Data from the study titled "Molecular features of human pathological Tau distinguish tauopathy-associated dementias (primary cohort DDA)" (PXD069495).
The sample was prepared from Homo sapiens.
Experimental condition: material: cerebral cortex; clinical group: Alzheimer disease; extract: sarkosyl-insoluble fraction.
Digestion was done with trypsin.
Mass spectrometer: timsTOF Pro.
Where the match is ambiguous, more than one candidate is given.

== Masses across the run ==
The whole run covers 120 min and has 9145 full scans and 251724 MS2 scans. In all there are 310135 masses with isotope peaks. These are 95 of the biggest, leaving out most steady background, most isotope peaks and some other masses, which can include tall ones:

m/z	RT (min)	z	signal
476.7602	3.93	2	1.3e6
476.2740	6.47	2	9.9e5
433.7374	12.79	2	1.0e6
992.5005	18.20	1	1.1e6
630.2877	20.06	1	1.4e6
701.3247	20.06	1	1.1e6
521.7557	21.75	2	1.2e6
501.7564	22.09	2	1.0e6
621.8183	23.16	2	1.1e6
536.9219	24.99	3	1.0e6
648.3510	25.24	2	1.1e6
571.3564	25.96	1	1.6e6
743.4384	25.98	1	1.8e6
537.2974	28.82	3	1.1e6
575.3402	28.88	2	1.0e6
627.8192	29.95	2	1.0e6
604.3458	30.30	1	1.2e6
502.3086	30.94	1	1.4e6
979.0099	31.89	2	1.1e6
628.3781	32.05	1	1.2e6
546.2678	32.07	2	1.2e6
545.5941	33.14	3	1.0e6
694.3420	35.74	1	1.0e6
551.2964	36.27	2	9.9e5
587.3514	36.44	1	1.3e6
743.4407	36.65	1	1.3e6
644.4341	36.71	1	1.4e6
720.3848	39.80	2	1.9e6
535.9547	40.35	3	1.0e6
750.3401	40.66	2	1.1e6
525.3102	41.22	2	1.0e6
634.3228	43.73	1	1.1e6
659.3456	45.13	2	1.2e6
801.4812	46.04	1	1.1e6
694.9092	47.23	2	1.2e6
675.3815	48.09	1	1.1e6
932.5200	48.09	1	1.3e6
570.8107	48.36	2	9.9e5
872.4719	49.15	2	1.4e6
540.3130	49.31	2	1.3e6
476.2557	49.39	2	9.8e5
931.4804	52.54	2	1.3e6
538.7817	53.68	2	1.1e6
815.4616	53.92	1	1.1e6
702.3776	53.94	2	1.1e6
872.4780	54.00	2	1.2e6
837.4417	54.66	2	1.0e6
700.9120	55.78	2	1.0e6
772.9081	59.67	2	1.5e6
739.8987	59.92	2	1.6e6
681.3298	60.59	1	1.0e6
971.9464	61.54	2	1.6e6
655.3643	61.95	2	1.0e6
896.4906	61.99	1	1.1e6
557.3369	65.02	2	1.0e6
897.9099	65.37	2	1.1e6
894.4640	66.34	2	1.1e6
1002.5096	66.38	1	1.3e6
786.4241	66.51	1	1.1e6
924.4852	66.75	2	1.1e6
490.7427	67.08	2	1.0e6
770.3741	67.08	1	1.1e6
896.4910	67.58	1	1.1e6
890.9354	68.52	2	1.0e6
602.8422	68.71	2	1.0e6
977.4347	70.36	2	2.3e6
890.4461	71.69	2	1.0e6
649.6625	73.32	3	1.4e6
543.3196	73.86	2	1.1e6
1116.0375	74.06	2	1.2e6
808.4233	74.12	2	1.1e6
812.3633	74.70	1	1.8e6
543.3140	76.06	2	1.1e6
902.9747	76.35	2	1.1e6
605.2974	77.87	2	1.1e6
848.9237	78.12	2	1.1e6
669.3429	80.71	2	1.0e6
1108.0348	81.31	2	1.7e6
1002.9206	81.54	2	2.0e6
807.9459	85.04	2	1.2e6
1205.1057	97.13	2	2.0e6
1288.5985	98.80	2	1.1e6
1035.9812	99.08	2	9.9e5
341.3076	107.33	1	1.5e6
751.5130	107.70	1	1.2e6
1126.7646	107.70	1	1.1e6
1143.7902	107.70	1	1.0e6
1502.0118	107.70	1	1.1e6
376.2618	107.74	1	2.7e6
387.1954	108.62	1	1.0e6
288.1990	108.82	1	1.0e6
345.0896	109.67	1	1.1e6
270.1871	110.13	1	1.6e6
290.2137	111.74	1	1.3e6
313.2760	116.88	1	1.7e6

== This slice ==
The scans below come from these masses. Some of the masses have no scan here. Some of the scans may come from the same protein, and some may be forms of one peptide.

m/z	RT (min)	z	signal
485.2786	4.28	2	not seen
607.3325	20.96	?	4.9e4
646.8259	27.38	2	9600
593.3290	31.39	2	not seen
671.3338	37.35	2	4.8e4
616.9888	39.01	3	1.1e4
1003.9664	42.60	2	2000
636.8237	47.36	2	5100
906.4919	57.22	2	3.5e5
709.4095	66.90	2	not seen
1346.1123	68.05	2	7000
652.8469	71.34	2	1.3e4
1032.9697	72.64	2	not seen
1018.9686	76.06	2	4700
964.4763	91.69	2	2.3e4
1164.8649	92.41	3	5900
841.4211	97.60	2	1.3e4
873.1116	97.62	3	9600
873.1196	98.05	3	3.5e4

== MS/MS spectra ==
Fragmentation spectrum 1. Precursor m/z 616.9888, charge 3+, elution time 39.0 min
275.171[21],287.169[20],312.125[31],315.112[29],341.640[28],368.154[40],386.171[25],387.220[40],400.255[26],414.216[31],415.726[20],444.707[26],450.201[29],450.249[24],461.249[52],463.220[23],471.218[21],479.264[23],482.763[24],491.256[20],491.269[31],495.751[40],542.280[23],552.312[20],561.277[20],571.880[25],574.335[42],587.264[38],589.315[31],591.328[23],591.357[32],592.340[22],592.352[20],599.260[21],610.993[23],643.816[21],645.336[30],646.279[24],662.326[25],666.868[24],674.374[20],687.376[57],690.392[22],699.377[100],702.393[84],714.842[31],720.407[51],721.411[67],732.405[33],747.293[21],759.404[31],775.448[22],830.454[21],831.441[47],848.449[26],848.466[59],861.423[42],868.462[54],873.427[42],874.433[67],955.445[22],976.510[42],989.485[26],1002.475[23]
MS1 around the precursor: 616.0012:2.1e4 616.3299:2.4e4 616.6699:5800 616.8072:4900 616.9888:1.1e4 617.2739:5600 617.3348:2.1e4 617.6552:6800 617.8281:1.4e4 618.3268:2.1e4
Explained peaks:
y3 +GT[Dehydrated]K	287.169
y4 +I	400.255
y7 +GNQ	699.377
y8 +C[Propionamide]	873.427
b4	479.264
b5 +I	592.340
b6 +Q	720.407
b8 +AG	848.466
b9 +Q	976.510
b4-H2O	461.249
b5-H2O	574.335
b6-H2O	702.393
b7-H2O++	387.220
b8-H2O	830.454
b8-NH3	831.441
b8-H2O++	415.726
HIQA internal	450.249
Top candidate: EIVHIQAGQC[Propionamide]GNQIGT[Dehydrated]K
P(correct): 0.85
Other possibilities: none found
Protein: Tubulin beta-6 chain (TUBB6, Q9BUF5)

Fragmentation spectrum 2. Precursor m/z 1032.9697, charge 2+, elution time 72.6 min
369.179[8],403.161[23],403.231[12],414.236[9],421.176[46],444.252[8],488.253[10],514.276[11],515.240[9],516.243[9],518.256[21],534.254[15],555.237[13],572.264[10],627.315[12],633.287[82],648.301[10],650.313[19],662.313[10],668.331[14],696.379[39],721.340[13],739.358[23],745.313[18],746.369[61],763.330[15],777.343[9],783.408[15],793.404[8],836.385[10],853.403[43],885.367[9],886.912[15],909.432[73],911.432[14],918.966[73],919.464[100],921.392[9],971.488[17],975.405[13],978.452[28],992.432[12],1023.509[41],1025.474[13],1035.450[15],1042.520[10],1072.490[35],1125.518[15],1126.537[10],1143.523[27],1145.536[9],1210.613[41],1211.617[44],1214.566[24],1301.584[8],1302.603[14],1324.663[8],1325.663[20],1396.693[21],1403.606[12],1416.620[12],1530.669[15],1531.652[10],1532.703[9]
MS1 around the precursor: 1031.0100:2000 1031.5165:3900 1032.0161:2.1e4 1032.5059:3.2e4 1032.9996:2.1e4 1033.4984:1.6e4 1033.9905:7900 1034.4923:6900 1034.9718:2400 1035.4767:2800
Explained peaks:
y9	978.452
y10 +F	1125.518
y12 +DY	1403.606
y13 +Q	1531.652
b5	534.254
b6 +Q	662.313
b7 +D	777.343
b4-H2O	369.179
b5-H2O	516.243
Top candidate: VADTFQDYFGEC[Propionamide]SEAAIK
P(correct): 0.90
Other possibilities: none found
Protein: AP-3 complex subunit mu-1 (AP3M1, Q9Y2T2)

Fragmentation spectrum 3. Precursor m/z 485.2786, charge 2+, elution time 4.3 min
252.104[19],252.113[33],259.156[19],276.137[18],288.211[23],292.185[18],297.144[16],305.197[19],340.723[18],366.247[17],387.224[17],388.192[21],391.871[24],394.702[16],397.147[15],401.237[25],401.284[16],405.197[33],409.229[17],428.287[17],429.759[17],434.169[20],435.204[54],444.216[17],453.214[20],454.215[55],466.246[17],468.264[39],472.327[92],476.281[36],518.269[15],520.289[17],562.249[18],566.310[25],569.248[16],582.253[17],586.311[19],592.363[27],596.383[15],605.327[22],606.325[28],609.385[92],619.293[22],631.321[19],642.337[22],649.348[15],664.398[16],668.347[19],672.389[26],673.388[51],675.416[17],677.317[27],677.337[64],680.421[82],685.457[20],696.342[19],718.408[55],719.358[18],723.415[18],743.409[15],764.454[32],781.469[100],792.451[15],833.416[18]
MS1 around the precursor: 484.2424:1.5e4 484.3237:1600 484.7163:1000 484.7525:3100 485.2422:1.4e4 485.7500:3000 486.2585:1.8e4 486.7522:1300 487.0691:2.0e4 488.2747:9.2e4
Explained peaks:
y3 +ILR	401.284
y4 +A	472.327
y5 +H	609.385
y5++	305.197
y6 +A	680.421
y7 +T	781.469
y5-NH3	592.363
y7-NH3	764.454
b6-H2O++	276.137
Top candidate: STTAHAILR
P(correct): 0.95
Other possibilities: none found
Protein: Testis-specific gene 10 protein (TSGA10, Q9BZW7)

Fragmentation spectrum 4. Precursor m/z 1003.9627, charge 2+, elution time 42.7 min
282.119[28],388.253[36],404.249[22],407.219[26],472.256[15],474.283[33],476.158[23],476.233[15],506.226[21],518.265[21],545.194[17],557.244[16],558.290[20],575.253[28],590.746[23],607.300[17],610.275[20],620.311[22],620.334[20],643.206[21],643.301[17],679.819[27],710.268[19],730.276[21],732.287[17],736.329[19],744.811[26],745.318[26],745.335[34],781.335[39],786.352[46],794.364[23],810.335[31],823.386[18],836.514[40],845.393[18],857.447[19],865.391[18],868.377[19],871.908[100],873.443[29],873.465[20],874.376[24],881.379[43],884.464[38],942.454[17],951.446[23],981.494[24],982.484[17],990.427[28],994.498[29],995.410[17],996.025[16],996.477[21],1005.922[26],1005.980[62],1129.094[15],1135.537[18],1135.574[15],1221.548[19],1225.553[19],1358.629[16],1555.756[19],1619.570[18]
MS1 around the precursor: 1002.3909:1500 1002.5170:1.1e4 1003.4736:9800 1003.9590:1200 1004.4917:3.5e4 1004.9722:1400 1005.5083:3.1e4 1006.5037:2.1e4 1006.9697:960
Explained peaks:
y4	388.253
y8	873.443
y11 +SSC[Propionamide]	1221.548
y12 +H	1358.629
y12++	679.819
y13++ +M	745.335
y15++ +GV	823.386
y16++ +P	871.908
b5	518.265
b7 +MH	786.352
b13++	744.811
b14++ +M	810.335
b16++ +AA	881.379
y13-H2O++	736.329
PQEMA internal	557.244
b13++ M+1	745.318
Top candidate: TYPGVMHSSC[Propionamide]PQEMAAVK
P(correct): 0.99
Other possibilities: none found
Protein: Acyl-protein thioesterase 2 (LYPLA2, O95372)

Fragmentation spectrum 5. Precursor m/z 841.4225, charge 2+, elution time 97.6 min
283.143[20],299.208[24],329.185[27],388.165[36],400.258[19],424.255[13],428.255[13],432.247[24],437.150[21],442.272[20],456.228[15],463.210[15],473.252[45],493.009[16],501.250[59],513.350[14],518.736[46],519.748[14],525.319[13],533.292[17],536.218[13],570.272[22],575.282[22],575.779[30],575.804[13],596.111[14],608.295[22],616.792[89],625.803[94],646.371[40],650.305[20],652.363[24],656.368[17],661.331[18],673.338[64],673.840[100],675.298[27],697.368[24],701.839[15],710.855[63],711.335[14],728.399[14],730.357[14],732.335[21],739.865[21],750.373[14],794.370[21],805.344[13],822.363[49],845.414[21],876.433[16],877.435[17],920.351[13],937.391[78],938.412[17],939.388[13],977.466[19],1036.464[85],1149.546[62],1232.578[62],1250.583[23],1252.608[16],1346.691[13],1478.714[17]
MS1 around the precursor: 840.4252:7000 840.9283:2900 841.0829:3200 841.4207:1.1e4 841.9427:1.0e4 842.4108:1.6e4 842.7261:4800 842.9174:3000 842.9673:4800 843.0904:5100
Explained peaks:
y5	432.247
y6 +T	533.292
y7 +L	646.371
b3 +VC[Propionamide]N	388.165
b4 +I	501.250
b5 +C[Propionamide]	675.298
b6 +F	822.363
b7 +D	937.391
b8 +V	1036.464
b9 +L	1149.546
b10 +T	1250.583
b6-NH3	805.344
b7-NH3	920.351
b10-H2O	1232.578
a4	473.252
a6	794.370
TLGG internal	329.185
C[Propionamide]FD internal	437.150
C[Propionamide]FDV internal	536.218
Top candidate: VC[Propionamide]NIC[Propionamide]FDVLTLGGVS
P(correct): 0.99
Other possibilities: none found
Protein: Rabankyrin-5 (ANKFY1, Q9P2R3)

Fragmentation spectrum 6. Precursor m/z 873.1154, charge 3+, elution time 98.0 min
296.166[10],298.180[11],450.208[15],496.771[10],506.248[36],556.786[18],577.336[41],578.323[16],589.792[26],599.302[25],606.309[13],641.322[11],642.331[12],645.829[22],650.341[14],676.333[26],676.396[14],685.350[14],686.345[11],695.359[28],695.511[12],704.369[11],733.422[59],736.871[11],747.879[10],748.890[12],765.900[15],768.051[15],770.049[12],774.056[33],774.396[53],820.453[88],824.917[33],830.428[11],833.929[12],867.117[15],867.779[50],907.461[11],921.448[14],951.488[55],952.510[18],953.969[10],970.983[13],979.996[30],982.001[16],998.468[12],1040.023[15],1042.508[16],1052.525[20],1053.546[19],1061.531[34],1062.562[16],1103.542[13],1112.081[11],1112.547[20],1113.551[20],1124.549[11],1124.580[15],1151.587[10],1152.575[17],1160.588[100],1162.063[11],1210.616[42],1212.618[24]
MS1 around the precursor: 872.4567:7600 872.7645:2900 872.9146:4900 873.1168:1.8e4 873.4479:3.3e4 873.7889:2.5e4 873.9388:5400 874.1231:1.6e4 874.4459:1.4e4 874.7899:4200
Explained peaks:
y5	577.336
y6 +V	676.396
y7 +G	733.422
y8 +S	820.453
y9 +M	951.488
y10 +T	1052.525
y12 +SA	1210.616
y19++	979.996
y20++ +Y	1061.531
y22++ +PT	1160.588
y22+++	774.056
b3 +LTT[Dehydrated]	298.180
b13++	704.369
b14++ +S	747.879
b16++ +AT	833.929
y19-H2O++	970.983
y21-NH3++	1103.542
y22-H2O++	1151.587
b6-H2O	641.322
b12-H2O++	645.829
b13-H2O++	695.359
b15-H2O++	774.396
b16-H2O++	824.917
b22-NH3++	1113.551
precursor-H2O+++	867.117
Top candidate: LTT[Dehydrated]PTYGDLNHLVSATMSGVTTSLR
P(correct): 0.15
Other possibilities: LT[Dehydrated]TPTYGDLNHLVSATMSGVTTSLR, 0.15
Same sequence; the site is what is uncertain.
Protein: Tubulin beta-6 chain (TUBB6, Q9BUF5), if the peptide is right

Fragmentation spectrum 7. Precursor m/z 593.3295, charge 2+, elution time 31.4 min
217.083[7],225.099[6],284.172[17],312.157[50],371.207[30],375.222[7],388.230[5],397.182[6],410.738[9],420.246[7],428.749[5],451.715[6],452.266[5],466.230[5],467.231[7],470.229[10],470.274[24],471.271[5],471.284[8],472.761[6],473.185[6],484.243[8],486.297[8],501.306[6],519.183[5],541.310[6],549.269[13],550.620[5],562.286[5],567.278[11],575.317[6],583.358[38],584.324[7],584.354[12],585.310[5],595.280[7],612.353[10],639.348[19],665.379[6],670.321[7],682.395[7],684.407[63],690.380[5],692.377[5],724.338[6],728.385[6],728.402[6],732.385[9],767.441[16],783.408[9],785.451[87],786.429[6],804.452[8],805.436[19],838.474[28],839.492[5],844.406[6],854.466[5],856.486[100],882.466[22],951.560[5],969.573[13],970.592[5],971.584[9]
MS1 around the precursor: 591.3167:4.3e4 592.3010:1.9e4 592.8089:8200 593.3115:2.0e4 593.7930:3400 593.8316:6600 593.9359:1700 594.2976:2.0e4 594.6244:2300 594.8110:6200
Explained peaks:
y2 +HK	284.172
y3 +S	371.207
y4 +V	470.274
y5 +L	583.358
y6 +T	684.407
y7 +T	785.451
y8 +A	856.486
y8++	428.749
y9 +I	969.573
b2 +ES	217.083
y4-H2O	452.266
y7-H2O	767.441
y8-H2O	838.474
y9-H2O	951.560
b3-H2O	312.157
b5-H2O	484.243
precursor-H2O++	584.324
SH internal	225.099
Top candidate: ESIATTLVSHK
P(correct): 0.99
Other possibilities: none found
Protein: Rabankyrin-5 (ANKFY1, Q9P2R3)

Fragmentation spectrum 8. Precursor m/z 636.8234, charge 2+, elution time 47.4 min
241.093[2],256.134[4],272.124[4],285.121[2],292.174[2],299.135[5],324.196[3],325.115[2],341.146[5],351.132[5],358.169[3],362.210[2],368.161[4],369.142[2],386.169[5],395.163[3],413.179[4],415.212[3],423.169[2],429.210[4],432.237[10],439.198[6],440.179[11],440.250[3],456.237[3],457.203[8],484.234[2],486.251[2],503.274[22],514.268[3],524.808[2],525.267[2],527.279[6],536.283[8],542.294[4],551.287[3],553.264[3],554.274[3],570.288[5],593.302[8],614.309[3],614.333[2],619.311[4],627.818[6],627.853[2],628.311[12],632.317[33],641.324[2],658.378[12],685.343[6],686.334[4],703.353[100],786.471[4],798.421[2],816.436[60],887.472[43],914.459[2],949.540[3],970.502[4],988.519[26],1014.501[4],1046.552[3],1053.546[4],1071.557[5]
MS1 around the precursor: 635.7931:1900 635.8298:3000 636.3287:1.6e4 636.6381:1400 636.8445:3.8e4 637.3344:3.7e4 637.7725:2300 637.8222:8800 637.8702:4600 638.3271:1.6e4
Explained peaks: nothing assigned
Top candidate: unidentified

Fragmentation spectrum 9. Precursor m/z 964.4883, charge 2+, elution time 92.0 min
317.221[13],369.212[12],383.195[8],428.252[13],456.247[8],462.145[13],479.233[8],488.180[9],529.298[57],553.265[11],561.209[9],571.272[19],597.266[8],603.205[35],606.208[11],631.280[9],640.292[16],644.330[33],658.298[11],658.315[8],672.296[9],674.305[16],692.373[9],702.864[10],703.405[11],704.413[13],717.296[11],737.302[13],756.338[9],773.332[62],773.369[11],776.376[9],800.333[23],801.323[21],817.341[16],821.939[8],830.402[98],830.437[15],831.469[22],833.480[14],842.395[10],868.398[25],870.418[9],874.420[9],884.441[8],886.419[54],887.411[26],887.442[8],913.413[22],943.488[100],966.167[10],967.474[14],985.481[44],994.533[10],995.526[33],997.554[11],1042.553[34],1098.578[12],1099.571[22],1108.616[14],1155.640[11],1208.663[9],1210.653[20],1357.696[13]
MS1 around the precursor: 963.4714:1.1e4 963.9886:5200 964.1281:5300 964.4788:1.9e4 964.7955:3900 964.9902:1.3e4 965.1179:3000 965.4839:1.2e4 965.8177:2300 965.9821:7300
Explained peaks:
y10	1042.553
y11 +L	1155.640
y13 +SD	1357.696
b4	383.195
b6 +TS	571.272
b7 +S	658.298
b8 +D	773.332
b9 +L	886.419
b6-H2O	553.265
b7-H2O	640.292
b9-H2O	868.398
Top candidate: TPSPTSSDLAR[Deamidated]PNAGRSGR
P(correct): 0.15
Other possibilities: TPSPTSSDLARPN[Deamidated]AGRSGR, 0.15
Same sequence; the site is what is uncertain.
Protein: Uncharacterized protein C4orf54 (C4orf54, D6RIA3), if the peptide is right

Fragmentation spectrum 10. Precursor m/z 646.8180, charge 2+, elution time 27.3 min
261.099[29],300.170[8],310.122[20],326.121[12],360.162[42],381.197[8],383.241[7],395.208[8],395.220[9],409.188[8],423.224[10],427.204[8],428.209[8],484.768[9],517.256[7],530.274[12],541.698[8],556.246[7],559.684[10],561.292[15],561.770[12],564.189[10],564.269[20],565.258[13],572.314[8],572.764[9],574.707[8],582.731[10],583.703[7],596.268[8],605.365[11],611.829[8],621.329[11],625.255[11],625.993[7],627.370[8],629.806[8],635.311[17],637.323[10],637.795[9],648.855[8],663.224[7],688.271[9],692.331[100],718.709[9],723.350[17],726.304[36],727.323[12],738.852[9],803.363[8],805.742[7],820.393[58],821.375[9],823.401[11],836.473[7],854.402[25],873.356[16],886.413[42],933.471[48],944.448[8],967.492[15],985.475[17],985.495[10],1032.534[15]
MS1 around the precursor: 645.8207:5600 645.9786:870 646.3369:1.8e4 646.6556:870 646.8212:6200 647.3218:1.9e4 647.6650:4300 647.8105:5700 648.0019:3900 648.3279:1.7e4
Explained peaks:
y6	564.269
y7 +A	635.311
y8 +G	692.331
y9 +Q	820.393
y10 +I	933.471
y11 +V	1032.534
b3 +MEV	360.162
y9-NH3	803.363
b9-NH3	886.413
Top candidate: MEVIQGASSSAGR
P(correct): 0.99
Other possibilities: none found
Protein: FERM, ARHGEF and pleckstrin domain-containing protein 2 (FARP2, O94887)

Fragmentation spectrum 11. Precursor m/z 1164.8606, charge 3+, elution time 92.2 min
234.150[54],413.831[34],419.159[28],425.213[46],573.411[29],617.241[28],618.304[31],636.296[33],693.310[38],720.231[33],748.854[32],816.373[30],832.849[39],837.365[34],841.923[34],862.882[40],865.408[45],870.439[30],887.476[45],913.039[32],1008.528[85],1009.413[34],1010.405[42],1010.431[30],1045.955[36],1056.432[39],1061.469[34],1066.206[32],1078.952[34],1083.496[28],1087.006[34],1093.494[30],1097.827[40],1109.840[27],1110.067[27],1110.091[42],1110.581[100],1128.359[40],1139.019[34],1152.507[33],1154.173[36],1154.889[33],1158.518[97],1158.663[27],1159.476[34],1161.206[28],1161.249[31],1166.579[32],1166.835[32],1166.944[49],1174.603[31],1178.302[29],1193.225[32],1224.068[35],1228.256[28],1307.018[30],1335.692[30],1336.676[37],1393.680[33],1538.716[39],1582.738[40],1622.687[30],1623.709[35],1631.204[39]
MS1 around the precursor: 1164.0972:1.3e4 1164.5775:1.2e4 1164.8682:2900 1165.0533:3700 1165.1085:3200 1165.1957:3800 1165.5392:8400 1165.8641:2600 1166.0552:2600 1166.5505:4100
Explained peaks:
y15	1335.692
y19++	887.476
y23++	1110.067
Top candidate: EC[Propionamide]EHC[Propionamide]DC[Propionamide]LQGFQLTHSLGGGTGSGMGTLLISK
P(correct): 0.60
Other possibilities: none found
Protein: Tubulin beta-6 chain (TUBB6, Q9BUF5), if the peptide is right

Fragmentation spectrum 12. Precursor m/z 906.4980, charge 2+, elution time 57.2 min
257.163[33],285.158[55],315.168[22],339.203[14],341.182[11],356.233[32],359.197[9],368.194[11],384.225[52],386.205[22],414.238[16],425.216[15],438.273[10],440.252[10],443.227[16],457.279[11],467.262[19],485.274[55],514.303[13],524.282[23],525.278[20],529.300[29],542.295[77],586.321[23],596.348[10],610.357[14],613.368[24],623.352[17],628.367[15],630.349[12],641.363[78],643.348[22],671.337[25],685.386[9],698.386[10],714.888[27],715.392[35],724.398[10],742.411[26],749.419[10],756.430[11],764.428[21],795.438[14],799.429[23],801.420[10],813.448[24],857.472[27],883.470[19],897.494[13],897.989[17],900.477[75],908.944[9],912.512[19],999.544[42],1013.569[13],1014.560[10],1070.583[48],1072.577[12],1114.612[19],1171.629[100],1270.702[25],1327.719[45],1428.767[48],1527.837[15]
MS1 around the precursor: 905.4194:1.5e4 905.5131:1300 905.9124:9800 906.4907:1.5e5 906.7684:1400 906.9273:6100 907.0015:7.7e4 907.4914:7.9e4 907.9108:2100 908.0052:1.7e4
Explained peaks: nothing assigned
Top candidate: no confident match

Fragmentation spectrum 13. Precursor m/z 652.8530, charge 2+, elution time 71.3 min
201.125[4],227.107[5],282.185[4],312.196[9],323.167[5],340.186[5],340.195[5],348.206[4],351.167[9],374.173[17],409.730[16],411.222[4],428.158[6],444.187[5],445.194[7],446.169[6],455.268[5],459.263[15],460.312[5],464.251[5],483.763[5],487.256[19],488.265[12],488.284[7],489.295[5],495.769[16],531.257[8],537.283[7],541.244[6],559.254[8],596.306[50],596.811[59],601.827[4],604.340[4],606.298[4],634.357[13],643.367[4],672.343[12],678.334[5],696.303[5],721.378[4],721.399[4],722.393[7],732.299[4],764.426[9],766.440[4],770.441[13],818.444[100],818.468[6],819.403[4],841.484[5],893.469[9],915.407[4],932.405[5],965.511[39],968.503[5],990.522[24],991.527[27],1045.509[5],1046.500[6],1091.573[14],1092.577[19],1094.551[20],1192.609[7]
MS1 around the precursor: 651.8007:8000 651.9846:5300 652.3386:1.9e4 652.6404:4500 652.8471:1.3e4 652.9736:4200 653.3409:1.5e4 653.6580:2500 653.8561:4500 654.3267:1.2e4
Explained peaks:
y4	460.312
y5 +C[Propionamide]	634.357
y6 +S	721.399
y7 +P	818.444
y7++	409.730
y8 +F	965.511
y9 +E	1094.551
y10++ +P	596.306
b3 +LPE	340.186
b4 +F	487.256
b8	932.405
b9 +L	1045.509
a3	312.196
a4	459.263
PEF internal	374.173
PSC[Propionamide]S internal	446.169
PSC[Propionamide]SL internal	559.254
PEFPSC[Propionamide] internal	732.299
y10++ M+1	596.811
Top candidate: LPEFPSC[Propionamide]SLLK
P(correct): 0.99
Other possibilities: none found
Protein: Leucine-rich repeat-containing protein 40 (LRRC40, Q9H9A6)

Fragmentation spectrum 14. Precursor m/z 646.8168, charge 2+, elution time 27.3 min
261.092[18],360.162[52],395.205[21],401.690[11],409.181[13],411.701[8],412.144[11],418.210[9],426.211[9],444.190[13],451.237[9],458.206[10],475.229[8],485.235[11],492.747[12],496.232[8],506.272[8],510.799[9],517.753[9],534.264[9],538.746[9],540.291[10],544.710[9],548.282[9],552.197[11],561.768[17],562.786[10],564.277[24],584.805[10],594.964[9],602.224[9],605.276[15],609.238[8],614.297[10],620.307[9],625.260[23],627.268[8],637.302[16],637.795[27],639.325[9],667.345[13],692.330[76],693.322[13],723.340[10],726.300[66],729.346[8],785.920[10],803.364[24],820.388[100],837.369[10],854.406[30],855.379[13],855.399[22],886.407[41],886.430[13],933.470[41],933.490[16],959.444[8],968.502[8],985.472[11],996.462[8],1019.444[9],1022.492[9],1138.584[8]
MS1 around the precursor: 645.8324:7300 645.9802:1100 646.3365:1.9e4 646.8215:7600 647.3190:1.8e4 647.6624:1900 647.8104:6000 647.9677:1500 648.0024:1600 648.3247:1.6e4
Same precursor as scan 10 and at about the same time. Shared peaks include that scan's b3, y6, y8, y9 and y10.
Explained peaks:
y6	564.277
y8 +GA	692.330
y9 +Q	820.388
y10 +I	933.470
b2 +ME	261.092
b3 +V	360.162
b7	729.346
y9-NH3	803.364
y9-H2O++	401.690
b9-NH3	886.407
Top candidate: MEVIQGASSSAGR
P(correct): 0.80
Other possibilities: none found
Protein: FERM, ARHGEF and pleckstrin domain-containing protein 2 (FARP2, O94887), if the peptide is right

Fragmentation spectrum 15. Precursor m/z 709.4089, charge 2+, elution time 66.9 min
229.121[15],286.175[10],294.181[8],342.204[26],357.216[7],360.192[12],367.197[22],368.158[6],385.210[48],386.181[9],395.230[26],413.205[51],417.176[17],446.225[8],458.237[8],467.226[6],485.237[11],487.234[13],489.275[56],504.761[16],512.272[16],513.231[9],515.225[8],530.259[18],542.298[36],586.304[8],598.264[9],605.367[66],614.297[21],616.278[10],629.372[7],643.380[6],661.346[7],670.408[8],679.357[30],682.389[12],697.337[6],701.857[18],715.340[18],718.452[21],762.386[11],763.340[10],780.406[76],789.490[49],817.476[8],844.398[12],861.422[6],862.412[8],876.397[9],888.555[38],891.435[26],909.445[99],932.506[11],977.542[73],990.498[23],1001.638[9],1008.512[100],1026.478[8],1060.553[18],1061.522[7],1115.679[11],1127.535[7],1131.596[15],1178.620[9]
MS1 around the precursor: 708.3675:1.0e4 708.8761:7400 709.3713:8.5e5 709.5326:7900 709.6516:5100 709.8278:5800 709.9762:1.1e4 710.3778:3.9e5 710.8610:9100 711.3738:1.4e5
Explained peaks:
y5	605.367
y6 +I	718.452
y7 +A	789.490
y8 +V	888.555
y9 +L	1001.638
y10 +N	1115.679
b4	417.176
b5 +L	530.259
b5-NH3	513.231
Top candidate: SSQNLVAIPVYVK
P(correct): 0.99
Other possibilities: none found
Protein: AP-3 complex subunit mu-1 (AP3M1, Q9Y2T2)

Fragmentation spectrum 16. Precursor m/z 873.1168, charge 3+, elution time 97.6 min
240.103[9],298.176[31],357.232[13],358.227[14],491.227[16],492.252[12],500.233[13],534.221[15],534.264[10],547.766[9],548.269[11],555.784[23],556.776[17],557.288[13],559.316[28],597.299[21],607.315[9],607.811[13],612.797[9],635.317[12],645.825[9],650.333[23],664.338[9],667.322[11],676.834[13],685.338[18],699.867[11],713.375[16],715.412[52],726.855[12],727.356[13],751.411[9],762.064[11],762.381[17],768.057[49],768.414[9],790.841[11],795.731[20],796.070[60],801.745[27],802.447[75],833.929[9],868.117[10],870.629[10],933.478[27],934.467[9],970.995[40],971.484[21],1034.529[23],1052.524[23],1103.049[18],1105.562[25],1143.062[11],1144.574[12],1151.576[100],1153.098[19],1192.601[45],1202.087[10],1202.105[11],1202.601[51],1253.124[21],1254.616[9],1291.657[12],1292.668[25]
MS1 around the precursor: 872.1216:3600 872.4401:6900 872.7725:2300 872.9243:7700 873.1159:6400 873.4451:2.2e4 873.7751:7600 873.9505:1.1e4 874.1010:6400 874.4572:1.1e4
Explained peaks:
y5	559.316
y7 +GV	715.412
y8 +S	802.447
y9 +M	933.478
y10 +T	1034.529
y11 +A	1105.562
y12 +S	1192.601
y13 +V	1291.657
y19++	970.995
y20++ +Y	1052.524
y21++ +T	1103.049
y22++ +P	1151.576
y22+++	768.057
y23++ +T	1202.105
b13++	713.375
y22-NH3++	1143.062
b3-H2O	298.176
b16-H2O++	833.929
b19-H2O++	971.484
PTYGD internal	534.221
Top candidate: LTTPTYGDLNHLVSATMSGVTT[Dehydrated]SLR
P(correct): 0.35
Other possibilities: LTTPTYGDLNHLVSATMSGVT[Dehydrated]TSLR, 0.30; LTTPTYGDLNHLVSATMSGVTTS[Dehydrated]LR, 0.25
Same sequence; the site is what is uncertain.
Protein: Tubulin beta-6 chain (TUBB6, Q9BUF5)

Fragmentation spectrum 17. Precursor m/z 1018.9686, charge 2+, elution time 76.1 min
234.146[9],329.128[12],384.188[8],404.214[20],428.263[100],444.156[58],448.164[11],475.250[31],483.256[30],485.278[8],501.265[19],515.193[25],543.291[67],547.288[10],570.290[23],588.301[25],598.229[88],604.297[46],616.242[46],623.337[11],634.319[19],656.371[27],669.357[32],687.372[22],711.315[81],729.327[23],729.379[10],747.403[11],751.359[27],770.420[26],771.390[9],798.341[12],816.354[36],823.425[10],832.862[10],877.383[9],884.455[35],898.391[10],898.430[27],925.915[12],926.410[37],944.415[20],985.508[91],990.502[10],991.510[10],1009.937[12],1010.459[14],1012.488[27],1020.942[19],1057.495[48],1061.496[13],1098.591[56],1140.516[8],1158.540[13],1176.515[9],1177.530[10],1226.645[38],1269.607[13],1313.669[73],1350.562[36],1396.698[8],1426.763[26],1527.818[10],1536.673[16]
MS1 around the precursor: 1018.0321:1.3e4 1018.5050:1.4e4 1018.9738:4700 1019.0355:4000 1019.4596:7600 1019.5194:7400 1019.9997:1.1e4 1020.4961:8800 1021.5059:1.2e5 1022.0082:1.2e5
Explained peaks:
y3 +QEK	404.214
y4 +A	475.250
y5 +E	604.297
y6 +F	751.359
y7 +F	898.430
y8 +Y	1061.496
y9 +D	1176.515
y10 +C[Propionamide]	1350.562
y12 +SV	1536.673
y13++ +Q	832.862
y15++ +VS	925.915
b5	501.265
b6 +S	588.301
b7 +V	687.372
b5-H2O	483.256
b6-H2O	570.290
b7-H2O	669.357
precursor-NH3++	1010.459
Top candidate: SVVSQSVC[Propionamide]DYFFEAQEK
P(correct): 0.99
Other possibilities: none found
Protein: AP-3 complex subunit mu-1 (AP3M1, Q9Y2T2)

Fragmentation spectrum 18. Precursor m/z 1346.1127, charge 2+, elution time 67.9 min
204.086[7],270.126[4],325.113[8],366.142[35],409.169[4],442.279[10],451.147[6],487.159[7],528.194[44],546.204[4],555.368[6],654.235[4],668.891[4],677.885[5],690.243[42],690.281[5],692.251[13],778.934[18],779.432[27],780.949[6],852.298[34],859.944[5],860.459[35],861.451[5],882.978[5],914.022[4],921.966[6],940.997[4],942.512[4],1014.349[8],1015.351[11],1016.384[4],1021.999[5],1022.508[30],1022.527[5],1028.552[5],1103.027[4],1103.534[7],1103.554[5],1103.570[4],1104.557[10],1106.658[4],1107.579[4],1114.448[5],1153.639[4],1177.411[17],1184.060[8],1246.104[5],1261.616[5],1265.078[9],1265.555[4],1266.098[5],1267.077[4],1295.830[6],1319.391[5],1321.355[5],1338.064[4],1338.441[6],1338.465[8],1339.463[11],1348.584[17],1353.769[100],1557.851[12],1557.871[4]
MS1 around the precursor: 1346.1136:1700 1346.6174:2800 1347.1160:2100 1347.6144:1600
Explained peaks: nothing assigned
Top candidate: no confident match

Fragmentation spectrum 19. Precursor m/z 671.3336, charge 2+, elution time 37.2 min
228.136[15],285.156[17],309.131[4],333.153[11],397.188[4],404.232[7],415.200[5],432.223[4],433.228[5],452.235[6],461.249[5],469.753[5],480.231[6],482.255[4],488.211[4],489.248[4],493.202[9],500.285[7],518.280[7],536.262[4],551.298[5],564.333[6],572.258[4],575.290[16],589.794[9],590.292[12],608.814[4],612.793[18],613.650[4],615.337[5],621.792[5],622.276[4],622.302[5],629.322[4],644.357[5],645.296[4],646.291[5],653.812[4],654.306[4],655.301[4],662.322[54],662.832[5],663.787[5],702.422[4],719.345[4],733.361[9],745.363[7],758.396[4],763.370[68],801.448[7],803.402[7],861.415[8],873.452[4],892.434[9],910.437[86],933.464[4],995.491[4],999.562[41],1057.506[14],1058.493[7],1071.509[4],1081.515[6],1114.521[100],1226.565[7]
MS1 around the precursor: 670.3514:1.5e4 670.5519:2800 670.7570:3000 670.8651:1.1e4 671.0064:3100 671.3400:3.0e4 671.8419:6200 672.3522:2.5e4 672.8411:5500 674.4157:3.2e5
Explained peaks:
y4	461.249
y5 +N	575.290
y6 +S	662.322
y7 +T	763.370
y8 +F	910.437
y9 +F	1057.506
y10 +G	1114.521
y11++ +Q	621.792
b2 +VQ	228.136
b3 +G	285.156
b4 +F	432.223
y6-NH3	645.296
y7-H2O	745.363
y8-H2O	892.434
y11-H2O++	612.793
b4-NH3	415.200
a4	404.232
QGF internal	333.153
Top candidate: VQGFFTSNNATR
P(correct): 0.99
Other possibilities: none found
Protein: 26S proteasome non-ATPase regulatory subunit 3 (PSMD3, O43242)

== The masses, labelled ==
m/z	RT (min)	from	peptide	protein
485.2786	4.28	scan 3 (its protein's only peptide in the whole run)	STTAHAILR	TSGA10 (rests on one peptide)
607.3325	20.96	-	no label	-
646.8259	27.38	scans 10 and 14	MEVIQGASSSAGR	FARP2
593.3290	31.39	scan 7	ESIATTLVSHK	ANKFY1
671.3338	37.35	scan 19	VQGFFTSNNATR	PSMD3
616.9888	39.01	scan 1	EIVHIQAGQC[Propionamide]GNQIGT[Dehydrated]K	TUBB6
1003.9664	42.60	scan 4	TYPGVMHSSC[Propionamide]PQEMAAVK	LYPLA2
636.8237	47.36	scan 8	no label	-
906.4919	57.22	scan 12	no label	-
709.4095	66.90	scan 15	SSQNLVAIPVYVK	AP3M1
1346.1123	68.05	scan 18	no label	-
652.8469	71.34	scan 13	LPEFPSC[Propionamide]SLLK	LRRC40
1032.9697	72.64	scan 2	VADTFQDYFGEC[Propionamide]SEAAIK	AP3M1
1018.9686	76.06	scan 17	SVVSQSVC[Propionamide]DYFFEAQEK	AP3M1
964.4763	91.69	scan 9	TPSPTSSDLAR[Deamidated]PNAGRSGR (only a guess)	C4orf54, if the peptide is right
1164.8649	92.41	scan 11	EC[Propionamide]EHC[Propionamide]DC[Propionamide]LQGFQLTHSLGGGTGSGMGTLLISK (uncertain)	TUBB6, if the peptide is right
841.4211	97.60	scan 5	VC[Propionamide]NIC[Propionamide]FDVLTLGGVS	ANKFY1
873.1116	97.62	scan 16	LTTPTYGDLNHLVSATMSGVTT[Dehydrated]SLR (site uncertain)	TUBB6
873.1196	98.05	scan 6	LTT[Dehydrated]PTYGDLNHLVSATMSGVTTSLR (only a guess)	TUBB6, if the peptide is right

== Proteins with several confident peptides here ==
- Scans 1 and 16: 2 peptides of Tubulin beta-6 chain (TUBB6, Q9BUF5). These scans cover residues 3-19 and 217-241 of its 446 residues. Scans 6 and 11 may belong here too.
- Scans 2, 15 and 17: 3 peptides of AP-3 complex subunit mu-1 (AP3M1, Q9Y2T2). These scans cover residues 22-38, 86-103 and 265-277 of its 418 residues.
- Scans 5 and 7: 2 peptides of Rabankyrin-5 (ANKFY1, Q9P2R3). These scans cover residues 269-279 and 1155-1169 of its 1169 residues.